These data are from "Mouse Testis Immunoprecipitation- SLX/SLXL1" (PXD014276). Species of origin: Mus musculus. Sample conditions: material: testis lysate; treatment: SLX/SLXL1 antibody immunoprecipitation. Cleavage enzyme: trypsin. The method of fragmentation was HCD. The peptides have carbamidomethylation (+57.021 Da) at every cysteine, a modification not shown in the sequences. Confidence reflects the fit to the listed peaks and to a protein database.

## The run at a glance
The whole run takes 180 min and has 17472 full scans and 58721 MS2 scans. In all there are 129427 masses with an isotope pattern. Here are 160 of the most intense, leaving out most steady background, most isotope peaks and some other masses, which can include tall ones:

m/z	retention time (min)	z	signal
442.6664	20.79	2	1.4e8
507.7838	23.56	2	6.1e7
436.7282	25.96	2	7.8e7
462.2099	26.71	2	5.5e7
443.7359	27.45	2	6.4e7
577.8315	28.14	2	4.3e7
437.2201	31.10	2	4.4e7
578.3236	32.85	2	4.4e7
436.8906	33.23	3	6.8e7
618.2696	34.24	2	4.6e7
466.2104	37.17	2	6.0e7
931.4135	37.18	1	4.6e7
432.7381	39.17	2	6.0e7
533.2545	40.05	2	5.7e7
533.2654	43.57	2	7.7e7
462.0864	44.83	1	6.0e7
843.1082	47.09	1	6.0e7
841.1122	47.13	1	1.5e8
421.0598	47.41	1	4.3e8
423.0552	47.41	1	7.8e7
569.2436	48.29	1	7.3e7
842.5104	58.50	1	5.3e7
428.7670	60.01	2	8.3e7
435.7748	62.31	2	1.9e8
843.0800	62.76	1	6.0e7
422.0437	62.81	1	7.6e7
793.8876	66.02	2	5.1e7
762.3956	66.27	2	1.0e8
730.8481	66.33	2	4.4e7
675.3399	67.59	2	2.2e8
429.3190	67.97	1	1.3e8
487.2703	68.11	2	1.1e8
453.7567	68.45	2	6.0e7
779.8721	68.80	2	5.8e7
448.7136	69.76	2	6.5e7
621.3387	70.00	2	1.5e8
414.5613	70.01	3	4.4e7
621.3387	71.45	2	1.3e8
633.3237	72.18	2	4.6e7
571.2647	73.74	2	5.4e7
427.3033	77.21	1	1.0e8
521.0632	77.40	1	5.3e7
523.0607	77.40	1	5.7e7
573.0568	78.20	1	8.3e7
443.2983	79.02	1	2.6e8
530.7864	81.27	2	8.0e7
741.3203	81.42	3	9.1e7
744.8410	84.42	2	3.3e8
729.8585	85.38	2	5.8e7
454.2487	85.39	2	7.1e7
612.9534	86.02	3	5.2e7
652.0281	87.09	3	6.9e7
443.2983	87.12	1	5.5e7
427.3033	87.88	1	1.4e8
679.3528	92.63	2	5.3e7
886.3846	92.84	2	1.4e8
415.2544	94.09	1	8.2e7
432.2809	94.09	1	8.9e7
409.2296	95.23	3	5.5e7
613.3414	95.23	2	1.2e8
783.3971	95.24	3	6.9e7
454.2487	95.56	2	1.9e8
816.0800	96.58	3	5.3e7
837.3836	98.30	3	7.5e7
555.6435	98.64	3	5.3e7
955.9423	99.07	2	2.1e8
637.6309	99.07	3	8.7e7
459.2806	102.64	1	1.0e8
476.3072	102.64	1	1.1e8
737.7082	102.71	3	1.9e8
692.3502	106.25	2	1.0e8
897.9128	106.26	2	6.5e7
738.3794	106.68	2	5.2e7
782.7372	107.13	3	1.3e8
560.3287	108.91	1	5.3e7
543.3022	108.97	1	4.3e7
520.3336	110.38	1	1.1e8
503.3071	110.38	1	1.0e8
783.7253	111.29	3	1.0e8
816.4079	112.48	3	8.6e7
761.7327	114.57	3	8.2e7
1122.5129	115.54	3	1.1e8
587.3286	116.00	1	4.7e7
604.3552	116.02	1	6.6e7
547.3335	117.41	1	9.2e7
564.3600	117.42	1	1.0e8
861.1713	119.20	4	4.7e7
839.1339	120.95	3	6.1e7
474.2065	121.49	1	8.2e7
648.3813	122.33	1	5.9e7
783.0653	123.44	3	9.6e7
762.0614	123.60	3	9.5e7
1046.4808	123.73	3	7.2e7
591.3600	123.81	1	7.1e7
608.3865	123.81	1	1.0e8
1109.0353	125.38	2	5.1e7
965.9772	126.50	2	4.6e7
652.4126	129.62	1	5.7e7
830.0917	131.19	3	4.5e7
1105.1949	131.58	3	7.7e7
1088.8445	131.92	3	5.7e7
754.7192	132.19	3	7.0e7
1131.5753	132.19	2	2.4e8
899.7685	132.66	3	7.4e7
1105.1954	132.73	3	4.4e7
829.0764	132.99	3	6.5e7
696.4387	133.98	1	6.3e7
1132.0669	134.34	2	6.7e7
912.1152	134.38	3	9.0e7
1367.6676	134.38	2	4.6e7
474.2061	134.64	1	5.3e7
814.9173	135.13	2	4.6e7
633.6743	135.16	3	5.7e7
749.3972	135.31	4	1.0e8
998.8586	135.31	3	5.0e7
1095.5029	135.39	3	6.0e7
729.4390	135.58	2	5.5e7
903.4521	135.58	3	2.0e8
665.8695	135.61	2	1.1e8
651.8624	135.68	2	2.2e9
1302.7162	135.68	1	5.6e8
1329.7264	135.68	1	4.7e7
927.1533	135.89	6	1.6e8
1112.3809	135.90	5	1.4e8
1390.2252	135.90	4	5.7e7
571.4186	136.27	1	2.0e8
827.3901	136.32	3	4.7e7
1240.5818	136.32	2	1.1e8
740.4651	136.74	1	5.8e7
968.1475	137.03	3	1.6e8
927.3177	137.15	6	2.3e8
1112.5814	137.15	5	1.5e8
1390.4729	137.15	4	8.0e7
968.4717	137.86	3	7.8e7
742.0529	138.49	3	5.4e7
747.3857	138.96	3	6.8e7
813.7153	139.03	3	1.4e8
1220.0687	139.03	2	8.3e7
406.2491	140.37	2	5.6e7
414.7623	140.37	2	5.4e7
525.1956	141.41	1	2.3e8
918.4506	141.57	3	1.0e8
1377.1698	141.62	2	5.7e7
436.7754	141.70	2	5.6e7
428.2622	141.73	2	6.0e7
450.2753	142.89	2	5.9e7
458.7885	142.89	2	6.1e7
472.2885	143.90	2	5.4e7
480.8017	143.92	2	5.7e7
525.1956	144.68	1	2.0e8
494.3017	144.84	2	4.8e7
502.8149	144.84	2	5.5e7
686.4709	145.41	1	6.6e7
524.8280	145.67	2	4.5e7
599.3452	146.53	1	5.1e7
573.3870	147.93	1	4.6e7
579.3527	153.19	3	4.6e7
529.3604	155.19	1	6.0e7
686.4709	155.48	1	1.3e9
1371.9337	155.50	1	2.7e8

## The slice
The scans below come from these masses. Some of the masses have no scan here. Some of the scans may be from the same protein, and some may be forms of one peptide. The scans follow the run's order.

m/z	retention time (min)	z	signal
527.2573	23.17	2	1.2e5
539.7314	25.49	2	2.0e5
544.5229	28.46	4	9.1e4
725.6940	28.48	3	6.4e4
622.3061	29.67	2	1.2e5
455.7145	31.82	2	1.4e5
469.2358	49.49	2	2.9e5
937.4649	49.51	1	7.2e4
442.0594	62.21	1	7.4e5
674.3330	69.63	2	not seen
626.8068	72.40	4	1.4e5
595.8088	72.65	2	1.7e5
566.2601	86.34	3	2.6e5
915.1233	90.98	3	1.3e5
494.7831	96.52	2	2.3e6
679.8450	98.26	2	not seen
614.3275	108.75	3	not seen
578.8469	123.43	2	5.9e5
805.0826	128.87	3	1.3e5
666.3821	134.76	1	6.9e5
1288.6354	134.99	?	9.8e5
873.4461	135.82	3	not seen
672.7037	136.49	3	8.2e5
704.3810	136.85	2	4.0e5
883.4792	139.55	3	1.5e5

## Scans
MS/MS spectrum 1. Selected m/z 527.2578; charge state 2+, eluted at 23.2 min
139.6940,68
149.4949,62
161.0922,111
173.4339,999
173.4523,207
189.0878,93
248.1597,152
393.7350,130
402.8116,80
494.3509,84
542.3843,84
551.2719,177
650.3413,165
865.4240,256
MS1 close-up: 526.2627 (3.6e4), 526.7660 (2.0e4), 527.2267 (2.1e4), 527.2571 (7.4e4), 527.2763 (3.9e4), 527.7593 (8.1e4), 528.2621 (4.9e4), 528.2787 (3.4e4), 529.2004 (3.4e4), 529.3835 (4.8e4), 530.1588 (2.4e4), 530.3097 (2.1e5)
Fragment annotation:
y2 248.1597
y5 551.2719
y6 650.3413
y8 865.4240
b2 189.0878
a2 161.0922
What it could be: {"TSSQVSTDTK": 0.90}
Protein: Predicted gene, 50092 (Gm50092, A0A3Q4EGK1)

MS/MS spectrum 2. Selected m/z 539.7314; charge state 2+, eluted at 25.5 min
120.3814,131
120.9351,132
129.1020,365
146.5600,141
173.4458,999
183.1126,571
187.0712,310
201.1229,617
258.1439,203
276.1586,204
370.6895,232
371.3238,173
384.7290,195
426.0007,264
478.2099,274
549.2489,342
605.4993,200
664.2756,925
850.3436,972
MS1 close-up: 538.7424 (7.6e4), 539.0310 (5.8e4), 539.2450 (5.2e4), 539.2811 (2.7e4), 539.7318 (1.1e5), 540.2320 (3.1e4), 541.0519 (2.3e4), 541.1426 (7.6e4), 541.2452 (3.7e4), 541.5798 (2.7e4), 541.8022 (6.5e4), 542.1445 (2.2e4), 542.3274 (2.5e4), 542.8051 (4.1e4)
Fragment annotation:
y2 276.1586
y4 478.2099
y5 549.2489
y6 664.2756
y8 850.3436
y1-H2O 129.1020
a2 201.1229
a3 258.1439
int. GE 187.0712
What it could be: {"EVGEDASDEK": 0.99}
Protein: Citrate synthase (Csl, Q80X68)

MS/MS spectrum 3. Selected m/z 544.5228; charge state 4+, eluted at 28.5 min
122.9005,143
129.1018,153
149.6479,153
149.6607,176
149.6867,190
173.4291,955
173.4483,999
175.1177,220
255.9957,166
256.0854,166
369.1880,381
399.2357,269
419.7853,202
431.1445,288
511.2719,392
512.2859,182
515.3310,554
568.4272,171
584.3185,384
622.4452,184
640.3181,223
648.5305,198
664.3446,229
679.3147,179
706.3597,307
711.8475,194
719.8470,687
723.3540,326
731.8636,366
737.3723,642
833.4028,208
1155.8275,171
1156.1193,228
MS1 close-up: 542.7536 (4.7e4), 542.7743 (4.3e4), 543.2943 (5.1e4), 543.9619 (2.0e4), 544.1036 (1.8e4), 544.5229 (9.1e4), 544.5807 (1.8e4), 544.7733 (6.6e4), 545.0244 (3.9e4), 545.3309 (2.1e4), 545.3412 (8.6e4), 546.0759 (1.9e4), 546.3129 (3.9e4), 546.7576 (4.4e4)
Fragment annotation:
y1 175.1177
y4 511.2719
y5 640.3181
y6 737.3723
y6++ 369.1880
y13++ 731.8636
b3 399.2357
b5 584.3185
b13++ 719.8470
y13-NH3++ 723.3540
What it could be: {"RLEQGEGEARPSQPEAQHR": 0.90}
Protein: Golgin subfamily A member 4 (Golga4, Q91VW5)

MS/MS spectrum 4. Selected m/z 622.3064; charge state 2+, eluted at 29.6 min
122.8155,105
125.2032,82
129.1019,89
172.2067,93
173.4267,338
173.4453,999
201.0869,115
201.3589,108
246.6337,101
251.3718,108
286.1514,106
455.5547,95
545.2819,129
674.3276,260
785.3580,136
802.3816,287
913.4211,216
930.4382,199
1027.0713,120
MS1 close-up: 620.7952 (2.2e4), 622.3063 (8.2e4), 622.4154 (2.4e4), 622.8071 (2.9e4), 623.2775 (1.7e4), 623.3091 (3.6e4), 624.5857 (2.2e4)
Fragment annotation:
y5 545.2819
y6 674.3276
y7 802.3816
y8 930.4382
b2 201.0869
y2-NH3 286.1514
y7-NH3 785.3580
y8-NH3 913.4211
What it could be: {"EALQQEGGQQR": 0.99}
Protein: Golgin subfamily A member 4 (Golga4, Q91VW5)

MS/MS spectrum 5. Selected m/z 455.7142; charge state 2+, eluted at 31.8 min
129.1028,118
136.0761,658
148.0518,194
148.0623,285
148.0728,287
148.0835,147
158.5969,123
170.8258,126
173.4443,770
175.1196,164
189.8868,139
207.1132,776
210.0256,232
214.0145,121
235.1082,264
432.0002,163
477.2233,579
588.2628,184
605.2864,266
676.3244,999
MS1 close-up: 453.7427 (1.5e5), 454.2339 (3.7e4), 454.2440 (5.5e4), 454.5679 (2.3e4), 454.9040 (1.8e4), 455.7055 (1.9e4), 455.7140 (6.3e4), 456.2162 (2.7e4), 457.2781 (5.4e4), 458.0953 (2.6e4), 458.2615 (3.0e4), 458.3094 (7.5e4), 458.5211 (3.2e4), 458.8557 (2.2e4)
Fragment annotation:
y1 175.1196
y4 477.2233
y5 605.2864
y6 676.3244
b2 235.1082
y5-NH3 588.2628
a2 207.1132
immonium Y 136.0761
What it could be: {"AYAQGMNR": 0.99}
Protein: Citrate synthase (Csl, Q80X68)

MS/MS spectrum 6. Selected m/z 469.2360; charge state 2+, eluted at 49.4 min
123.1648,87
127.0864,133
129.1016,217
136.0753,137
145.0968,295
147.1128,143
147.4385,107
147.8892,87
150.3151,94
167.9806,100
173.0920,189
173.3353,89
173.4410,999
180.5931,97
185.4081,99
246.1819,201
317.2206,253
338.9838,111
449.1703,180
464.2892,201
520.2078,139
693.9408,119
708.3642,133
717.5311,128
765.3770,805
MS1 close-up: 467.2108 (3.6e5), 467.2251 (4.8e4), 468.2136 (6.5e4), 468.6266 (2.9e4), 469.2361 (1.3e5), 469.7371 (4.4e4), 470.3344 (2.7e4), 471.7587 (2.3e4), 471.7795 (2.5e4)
Fragment annotation:
y1 147.1128
y2 246.1819
y3 317.2206
y4 464.2892
y6 708.3642
y7 765.3770
b2 173.0920
y1-H2O 129.1016
a2 145.0968
int. GDEF 449.1703
What it could be: {"ATGDEFAVK": 0.99}
Protein: Phosphorylase b kinase gamma catalytic chain, liver/testis isoform (Phkg2, Q9DB30)

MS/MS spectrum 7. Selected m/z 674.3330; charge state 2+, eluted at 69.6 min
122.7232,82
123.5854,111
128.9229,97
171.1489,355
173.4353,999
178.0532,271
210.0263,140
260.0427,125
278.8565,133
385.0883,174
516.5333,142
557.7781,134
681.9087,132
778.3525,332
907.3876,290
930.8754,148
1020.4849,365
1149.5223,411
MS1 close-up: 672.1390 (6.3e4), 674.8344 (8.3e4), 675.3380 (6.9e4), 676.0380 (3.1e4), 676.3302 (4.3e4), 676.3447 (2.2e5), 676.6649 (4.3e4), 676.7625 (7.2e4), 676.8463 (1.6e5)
Fragment annotation:
y6 778.3525
y7 907.3876
y8 1020.4849
y9 1149.5223
a2 171.1489
What it could be: {"VVELEDCVTQR": 0.90}
Protein: Golgin subfamily A member 4 (Golga4, Q91VW5)

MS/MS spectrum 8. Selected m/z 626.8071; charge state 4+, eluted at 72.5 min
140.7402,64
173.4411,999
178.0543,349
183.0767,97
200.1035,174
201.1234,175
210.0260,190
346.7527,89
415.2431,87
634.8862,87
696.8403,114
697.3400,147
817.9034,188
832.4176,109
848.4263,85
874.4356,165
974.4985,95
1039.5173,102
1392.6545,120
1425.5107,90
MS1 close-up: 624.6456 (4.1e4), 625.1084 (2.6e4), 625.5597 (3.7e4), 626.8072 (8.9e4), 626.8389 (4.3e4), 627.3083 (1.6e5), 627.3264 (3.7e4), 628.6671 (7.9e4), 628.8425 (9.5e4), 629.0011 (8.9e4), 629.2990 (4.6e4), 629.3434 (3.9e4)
Fragment annotation:
y11 1392.6545
y11++ 696.8403
y13++ 817.9034
y14++ 874.4356
y16++ 974.4985
b2 200.1035
b2-NH3 183.0767
y11++ M+1 697.3400
What it could be: {"AQEVEAELLESHQEETQQLHR": 0.90}
Protein: Golgin subfamily A member 4 (Golga4, Q91VW5)

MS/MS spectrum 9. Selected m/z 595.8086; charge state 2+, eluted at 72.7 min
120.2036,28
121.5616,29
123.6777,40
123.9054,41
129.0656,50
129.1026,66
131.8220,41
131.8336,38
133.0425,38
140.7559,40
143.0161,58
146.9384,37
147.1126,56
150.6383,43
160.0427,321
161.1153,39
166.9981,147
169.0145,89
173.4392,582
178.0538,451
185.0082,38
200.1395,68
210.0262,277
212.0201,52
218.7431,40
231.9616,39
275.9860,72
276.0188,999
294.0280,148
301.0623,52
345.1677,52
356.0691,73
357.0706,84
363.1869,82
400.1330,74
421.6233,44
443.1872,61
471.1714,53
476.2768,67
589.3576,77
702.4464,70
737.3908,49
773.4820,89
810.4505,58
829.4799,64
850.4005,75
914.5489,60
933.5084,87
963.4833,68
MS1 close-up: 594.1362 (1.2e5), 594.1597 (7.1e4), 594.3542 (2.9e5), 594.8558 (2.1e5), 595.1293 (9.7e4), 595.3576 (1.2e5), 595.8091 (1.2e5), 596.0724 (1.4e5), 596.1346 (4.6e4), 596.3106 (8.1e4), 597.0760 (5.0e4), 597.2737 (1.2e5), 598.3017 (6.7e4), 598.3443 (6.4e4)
Fragment annotation:
y1 147.1126
y3 363.1869
y4 476.2768
y5 589.3576
y6 702.4464
y7 773.4820
y8 933.5084
y1-H2O 129.1026
b3-H2O 400.1330
b4-H2O 471.1714
immonium C(cam) 133.0425
What it could be: {"EQCALLLSEK": 0.90}
Protein: Golgin subfamily A member 4 (Golga4, Q91VW5)

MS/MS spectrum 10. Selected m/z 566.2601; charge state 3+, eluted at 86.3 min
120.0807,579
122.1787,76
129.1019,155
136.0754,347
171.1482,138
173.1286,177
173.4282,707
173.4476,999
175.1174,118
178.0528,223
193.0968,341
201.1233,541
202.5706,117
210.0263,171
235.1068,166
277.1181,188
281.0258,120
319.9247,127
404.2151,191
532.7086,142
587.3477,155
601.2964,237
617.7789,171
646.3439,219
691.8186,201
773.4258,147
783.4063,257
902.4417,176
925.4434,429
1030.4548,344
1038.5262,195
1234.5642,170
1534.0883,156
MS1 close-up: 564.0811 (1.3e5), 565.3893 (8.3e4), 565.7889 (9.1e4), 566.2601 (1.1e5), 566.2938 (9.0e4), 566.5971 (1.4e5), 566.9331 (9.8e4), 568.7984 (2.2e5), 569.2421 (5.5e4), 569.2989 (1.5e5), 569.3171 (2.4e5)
Fragment annotation:
y4 404.2151
y6 646.3439
y7 783.4063
y9 1030.4548
y11 1234.5642
y11++ 617.7789
b2 201.1233
y1-H2O 129.1019
a2 173.1286
immonium F 120.0807
What it could be: {"LSDFGFSCHLEAGEK": 0.90}
Protein: Phosphorylase b kinase gamma catalytic chain, liver/testis isoform (Phkg2, Q9DB30)

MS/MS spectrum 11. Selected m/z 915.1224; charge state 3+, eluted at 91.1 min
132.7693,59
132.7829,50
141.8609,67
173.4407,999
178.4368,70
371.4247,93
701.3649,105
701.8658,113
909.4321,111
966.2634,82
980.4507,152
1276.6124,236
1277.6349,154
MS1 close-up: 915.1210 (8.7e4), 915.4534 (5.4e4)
Fragment annotation:
y9 909.4321
y10 980.4507
y13 1276.6124
What it could be: {"ISEEQQQLQQALAPAQASSSSSTPTR": 0.60}
Protein: Golgin subfamily A member 4 (Golga4, Q91VW5), if the peptide is right

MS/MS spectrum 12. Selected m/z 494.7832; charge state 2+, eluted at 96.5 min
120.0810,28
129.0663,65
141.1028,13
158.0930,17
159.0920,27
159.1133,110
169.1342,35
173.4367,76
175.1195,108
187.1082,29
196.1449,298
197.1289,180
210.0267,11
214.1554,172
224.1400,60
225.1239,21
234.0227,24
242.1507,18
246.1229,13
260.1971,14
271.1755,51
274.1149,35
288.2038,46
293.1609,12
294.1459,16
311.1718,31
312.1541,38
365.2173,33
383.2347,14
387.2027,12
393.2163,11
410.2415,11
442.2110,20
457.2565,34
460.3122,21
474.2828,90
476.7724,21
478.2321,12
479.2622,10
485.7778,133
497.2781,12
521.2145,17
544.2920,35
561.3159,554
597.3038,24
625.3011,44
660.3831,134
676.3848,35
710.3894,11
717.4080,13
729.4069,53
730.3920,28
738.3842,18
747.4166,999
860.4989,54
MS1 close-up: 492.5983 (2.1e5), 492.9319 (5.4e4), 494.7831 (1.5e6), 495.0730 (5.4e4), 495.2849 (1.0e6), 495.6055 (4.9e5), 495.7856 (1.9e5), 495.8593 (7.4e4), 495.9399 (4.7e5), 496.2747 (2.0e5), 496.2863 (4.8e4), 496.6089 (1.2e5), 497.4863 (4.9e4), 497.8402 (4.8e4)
Fragment annotation:
y1 175.1195
y2 288.2038
y3 474.2828
y4 561.3159
y5 660.3831
y6 747.4166
y7 860.4989
b2 242.1507
y1-NH3 158.0930
y2-NH3 271.1755
y3-NH3 457.2565
y4-NH3 544.2920
y6-H2O 729.4069
y6-NH3 730.3920
b2-H2O 224.1400
b2-NH3 225.1239
b3-H2O 311.1718
b3-NH3 312.1541
b4-H2O 410.2415
b5-H2O 497.2781
a2 214.1554
p-H2O++ 485.7778
int. SV-CO 159.1133
int. SV 187.1082
int. SWL 387.2027
immonium W 159.0920
What it could be: {"QISVSWLR": 0.99}
Further peaks fit a co-eluting peptide: KYDAFLASESLIK (3+), giving y2 260.1971, y4 460.3122, b4 478.2321, b5 625.3011, y6 676.3848, b6 738.3842

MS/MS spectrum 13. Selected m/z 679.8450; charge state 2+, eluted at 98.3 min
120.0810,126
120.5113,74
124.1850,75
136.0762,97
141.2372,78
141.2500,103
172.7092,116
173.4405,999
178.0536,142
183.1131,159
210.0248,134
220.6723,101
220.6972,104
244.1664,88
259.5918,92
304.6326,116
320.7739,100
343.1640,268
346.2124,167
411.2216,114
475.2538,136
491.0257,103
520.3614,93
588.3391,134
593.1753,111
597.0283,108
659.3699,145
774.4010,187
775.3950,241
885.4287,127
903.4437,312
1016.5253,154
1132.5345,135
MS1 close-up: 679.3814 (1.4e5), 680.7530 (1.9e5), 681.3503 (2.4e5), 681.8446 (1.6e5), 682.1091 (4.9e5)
Fragment annotation: no ion series assigned
What it could be: unidentified

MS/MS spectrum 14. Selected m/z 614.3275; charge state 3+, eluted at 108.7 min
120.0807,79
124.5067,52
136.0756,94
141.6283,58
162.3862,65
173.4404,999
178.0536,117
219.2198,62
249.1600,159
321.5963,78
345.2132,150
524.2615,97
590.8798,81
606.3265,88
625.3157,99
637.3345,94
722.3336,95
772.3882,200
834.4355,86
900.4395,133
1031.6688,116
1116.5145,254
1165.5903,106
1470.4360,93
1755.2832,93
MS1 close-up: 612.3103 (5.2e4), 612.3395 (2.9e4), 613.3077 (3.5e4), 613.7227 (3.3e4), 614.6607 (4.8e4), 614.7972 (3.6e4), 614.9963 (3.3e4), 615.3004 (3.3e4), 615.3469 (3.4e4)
Fragment annotation:
y3 345.2132
y5 606.3265
y7 834.4355
y10 1165.5903
immonium F 120.0807
What it could be: {"AALPSHVVTMLDNFPTK": 0.90}
Protein: Citrate synthase (Csl, Q80X68)

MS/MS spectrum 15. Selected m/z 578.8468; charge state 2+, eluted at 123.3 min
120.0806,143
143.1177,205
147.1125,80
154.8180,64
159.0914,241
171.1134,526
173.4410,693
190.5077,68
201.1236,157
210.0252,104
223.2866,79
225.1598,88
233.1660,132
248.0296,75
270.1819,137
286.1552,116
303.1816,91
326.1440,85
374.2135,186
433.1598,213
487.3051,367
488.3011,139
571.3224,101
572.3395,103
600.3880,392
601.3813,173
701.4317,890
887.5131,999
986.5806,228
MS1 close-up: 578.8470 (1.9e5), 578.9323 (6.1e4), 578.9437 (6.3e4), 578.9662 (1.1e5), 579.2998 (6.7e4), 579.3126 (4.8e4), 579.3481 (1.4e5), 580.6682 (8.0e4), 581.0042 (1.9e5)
Fragment annotation:
y3 303.1816
y4 374.2135
y5 487.3051
y6 600.3880
y7 701.4317
y8 887.5131
y9 986.5806
b2 171.1134
b3 270.1819
y3-NH3 286.1552
a2 143.1177
immonium W 159.0914
What it could be: {"VAVWTILAAGR": 0.99}
Protein: Phosphorylase b kinase gamma catalytic chain, liver/testis isoform (Phkg2, Q9DB30)

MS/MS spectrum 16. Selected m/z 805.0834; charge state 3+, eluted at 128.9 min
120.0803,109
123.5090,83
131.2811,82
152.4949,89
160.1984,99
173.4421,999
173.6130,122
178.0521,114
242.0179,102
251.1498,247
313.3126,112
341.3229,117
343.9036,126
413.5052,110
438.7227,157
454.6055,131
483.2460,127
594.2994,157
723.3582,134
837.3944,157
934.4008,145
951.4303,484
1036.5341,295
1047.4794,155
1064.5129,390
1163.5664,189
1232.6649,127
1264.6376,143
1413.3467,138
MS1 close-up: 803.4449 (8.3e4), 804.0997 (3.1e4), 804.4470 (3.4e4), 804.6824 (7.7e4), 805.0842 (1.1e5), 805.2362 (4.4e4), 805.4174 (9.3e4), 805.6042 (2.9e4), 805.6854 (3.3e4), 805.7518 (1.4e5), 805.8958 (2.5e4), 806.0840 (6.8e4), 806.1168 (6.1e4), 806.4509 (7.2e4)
Fragment annotation:
y5 594.2994
y7 837.3944
y8 951.4303
y9 1064.5129
y10 1163.5664
y11 1264.6376
b2 251.1498
b9++ 483.2460
b10 1036.5341
y8-NH3 934.4008
y9-NH3 1047.4794
b8-H2O++ 438.7227
b12-H2O 1232.6649
immonium F 120.0803
What it could be: {"LHPMSQLSAAITVLNNESNFAR": 0.90}
Protein: Citrate synthase (Csl, Q80X68)

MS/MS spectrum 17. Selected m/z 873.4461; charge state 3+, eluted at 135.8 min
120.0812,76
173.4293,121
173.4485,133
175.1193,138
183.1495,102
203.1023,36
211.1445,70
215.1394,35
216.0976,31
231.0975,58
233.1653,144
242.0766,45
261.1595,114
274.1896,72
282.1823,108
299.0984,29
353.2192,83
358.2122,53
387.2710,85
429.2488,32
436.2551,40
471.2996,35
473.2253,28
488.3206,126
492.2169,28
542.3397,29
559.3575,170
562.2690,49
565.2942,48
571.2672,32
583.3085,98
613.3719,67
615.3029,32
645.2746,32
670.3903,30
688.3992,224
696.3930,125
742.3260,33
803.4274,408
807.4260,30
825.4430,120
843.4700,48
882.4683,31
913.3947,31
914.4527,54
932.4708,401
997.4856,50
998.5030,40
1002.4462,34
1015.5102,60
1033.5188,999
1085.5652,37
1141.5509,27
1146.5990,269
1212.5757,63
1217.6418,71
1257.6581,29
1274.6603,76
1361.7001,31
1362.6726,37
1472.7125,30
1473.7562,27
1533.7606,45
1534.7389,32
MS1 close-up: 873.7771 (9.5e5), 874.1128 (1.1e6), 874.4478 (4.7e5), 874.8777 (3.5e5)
Fragment annotation:
y1 175.1193
y2 274.1896
y3 387.2710
y4 488.3206
y5 559.3575
y6 688.3992
y7 803.4274
y8 932.4708
y9 1033.5188
y10 1146.5990
y11 1217.6418
y12 1274.6603
y13 1361.7001
y15 1533.7606
b2 261.1595
b3 358.2122
b4 471.2996
b5 542.3397
b6 613.3719
b8 843.4700
b12 1257.6581
b15 1472.7125
y6-H2O 670.3903
y8-H2O 914.4527
y9-H2O 1015.5102
y10-NH3++ 565.2942
b8-H2O 825.4430
a2 233.1653
int. PI-CO 183.1495
int. TE-CO 203.1023
int. PI 211.1445
int. IT 215.1394
int. SGA 216.0976
int. TE 231.0975
int. PIA 282.1823
int. PIAA 353.2192
int. FPIA 429.2488
int. TELE 473.2253
int. PIAATE 583.3085
immonium F 120.0812
What it could be: {"LFPIAATELEGDSGAITEDEATLVR": 0.99}
Protein: Phosphorylase b kinase gamma catalytic chain, liver/testis isoform (Phkg2, Q9DB30)

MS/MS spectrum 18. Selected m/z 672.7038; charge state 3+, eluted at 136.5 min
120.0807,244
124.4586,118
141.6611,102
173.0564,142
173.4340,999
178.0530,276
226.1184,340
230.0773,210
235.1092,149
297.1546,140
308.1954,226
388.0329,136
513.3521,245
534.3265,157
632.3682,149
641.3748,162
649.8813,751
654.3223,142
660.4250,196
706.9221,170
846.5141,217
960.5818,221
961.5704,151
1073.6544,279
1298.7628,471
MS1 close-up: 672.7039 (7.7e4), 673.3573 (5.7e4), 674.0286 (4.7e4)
Fragment annotation:
y4 513.3521
y5 660.4250
y7 846.5141
y9 1073.6544
y11 1298.7628
y11++ 649.8813
b2 173.0564
b3 230.0773
y11-NH3++ 641.3748
int. PQ 226.1184
immonium F 120.0807
What it could be: {"GDGLDFLPQLNSVFPLRK": 0.90}
Protein: Protein NEDD1 (Nedd1, P33215)

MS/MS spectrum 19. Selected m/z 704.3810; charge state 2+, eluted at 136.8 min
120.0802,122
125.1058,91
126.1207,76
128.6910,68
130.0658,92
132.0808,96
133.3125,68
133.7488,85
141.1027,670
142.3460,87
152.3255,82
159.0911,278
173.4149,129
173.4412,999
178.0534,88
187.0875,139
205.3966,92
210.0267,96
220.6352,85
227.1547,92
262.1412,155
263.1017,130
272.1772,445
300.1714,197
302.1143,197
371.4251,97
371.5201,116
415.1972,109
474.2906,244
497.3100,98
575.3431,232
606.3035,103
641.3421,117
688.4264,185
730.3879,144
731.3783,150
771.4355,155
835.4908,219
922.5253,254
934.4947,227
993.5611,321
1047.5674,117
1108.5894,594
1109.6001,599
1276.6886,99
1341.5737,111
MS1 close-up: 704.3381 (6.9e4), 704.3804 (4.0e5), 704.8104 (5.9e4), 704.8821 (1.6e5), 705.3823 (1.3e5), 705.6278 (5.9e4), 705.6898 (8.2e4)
Fragment annotation:
y2 262.1412
y4 474.2906
y5 575.3431
y6 688.4264
y7 835.4908
y8 922.5253
y9 993.5611
y10 1108.5894
b2 300.1714
b3 415.1972
b9 1047.5674
a2 272.1772
immonium F 120.0802
immonium W 159.0911
y10 M+1 1109.6001
What it could be: {"IWDASFLTLVDK": 0.99}
Protein: Protein NEDD1 (Nedd1, P33215)

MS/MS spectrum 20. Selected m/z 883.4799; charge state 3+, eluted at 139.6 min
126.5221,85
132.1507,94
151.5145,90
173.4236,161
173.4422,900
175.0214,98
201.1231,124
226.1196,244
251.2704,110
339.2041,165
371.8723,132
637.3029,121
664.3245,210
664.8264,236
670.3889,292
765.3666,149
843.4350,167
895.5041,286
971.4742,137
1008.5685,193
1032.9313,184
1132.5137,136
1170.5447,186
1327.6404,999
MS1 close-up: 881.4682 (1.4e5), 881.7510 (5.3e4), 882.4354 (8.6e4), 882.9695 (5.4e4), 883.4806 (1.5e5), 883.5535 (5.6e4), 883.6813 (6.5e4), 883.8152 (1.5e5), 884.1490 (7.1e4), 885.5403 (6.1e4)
Fragment annotation:
y8 843.4350
y12 1327.6404
y12++ 664.3245
b2 201.1231
int. PQL 339.2041
int. PQLLAF 670.3889
y12++ M+1 664.8264
What it could be: {"TVPQLLAFPQLLPCVQGQESGPLR": 0.60}
Protein: Proline-rich protein 30 (Prr30, Q9D9B7), if the peptide is right

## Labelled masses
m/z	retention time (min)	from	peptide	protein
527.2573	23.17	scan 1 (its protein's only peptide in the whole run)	TSSQVSTDTK	Predicted gene, 50092 (A0A3Q4EGK1) (rests on one peptide)
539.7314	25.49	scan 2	EVGEDASDEK	Csl
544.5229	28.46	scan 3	RLEQGEGEARPSQPEAQHR	Golga4
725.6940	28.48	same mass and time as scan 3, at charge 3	RLEQGEGEARPSQPEAQHR	Golga4
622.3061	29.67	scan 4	EALQQEGGQQR	Golga4
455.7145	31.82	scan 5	AYAQGMNR	Csl
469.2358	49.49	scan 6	ATGDEFAVK	Phkg2
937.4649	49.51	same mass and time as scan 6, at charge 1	ATGDEFAVK	Phkg2
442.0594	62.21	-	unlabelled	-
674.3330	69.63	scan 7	VVELEDCVTQR	Golga4
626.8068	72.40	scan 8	AQEVEAELLESHQEETQQLHR	Golga4
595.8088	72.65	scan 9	EQCALLLSEK	Golga4
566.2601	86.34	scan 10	LSDFGFSCHLEAGEK	Phkg2
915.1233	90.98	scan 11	ISEEQQQLQQALAPAQASSSSSTPTR (uncertain)	Golga4, if the peptide is right
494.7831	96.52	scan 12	QISVSWLR	-
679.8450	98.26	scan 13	unlabelled	-
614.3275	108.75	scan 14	AALPSHVVTMLDNFPTK	Csl
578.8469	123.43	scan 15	VAVWTILAAGR	Phkg2
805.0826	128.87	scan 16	LHPMSQLSAAITVLNNESNFAR	Csl
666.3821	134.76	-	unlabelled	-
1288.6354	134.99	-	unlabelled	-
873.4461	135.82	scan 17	LFPIAATELEGDSGAITEDEATLVR	Phkg2
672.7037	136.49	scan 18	GDGLDFLPQLNSVFPLRK	Nedd1
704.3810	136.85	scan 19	IWDASFLTLVDK	Nedd1
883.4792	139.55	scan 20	TVPQLLAFPQLLPCVQGQESGPLR (uncertain)	Prr30, if the peptide is right

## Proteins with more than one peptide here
- Scans 2, 5, 14 and 16: 4 peptides of Citrate synthase (Csl, Q80X68). These scans cover residues 145-191 and 318-327 of its 466 residues.
- Scans 3, 4, 7, 8 and 9: 5 peptides of Golgin subfamily A member 4 (Golga4, Q91VW5). These scans cover residues 327-336, 1336-1346, 1542-1552, 1769-1787 and 2034-2054 of its 2238 residues. Scan 11 may belong here too.
- Scans 6, 10, 15 and 17: 4 peptides of Phosphorylase b kinase gamma catalytic chain, liver/testis isoform (Phkg2, Q9DB30). These scans cover residues 45-53, 169-183, 310-320 and 381-405 of its 406 residues.
- Scans 18 and 19: 2 peptides of Protein NEDD1 (Nedd1, P33215). These scans cover residues 16-27 and 430-447 of its 660 residues.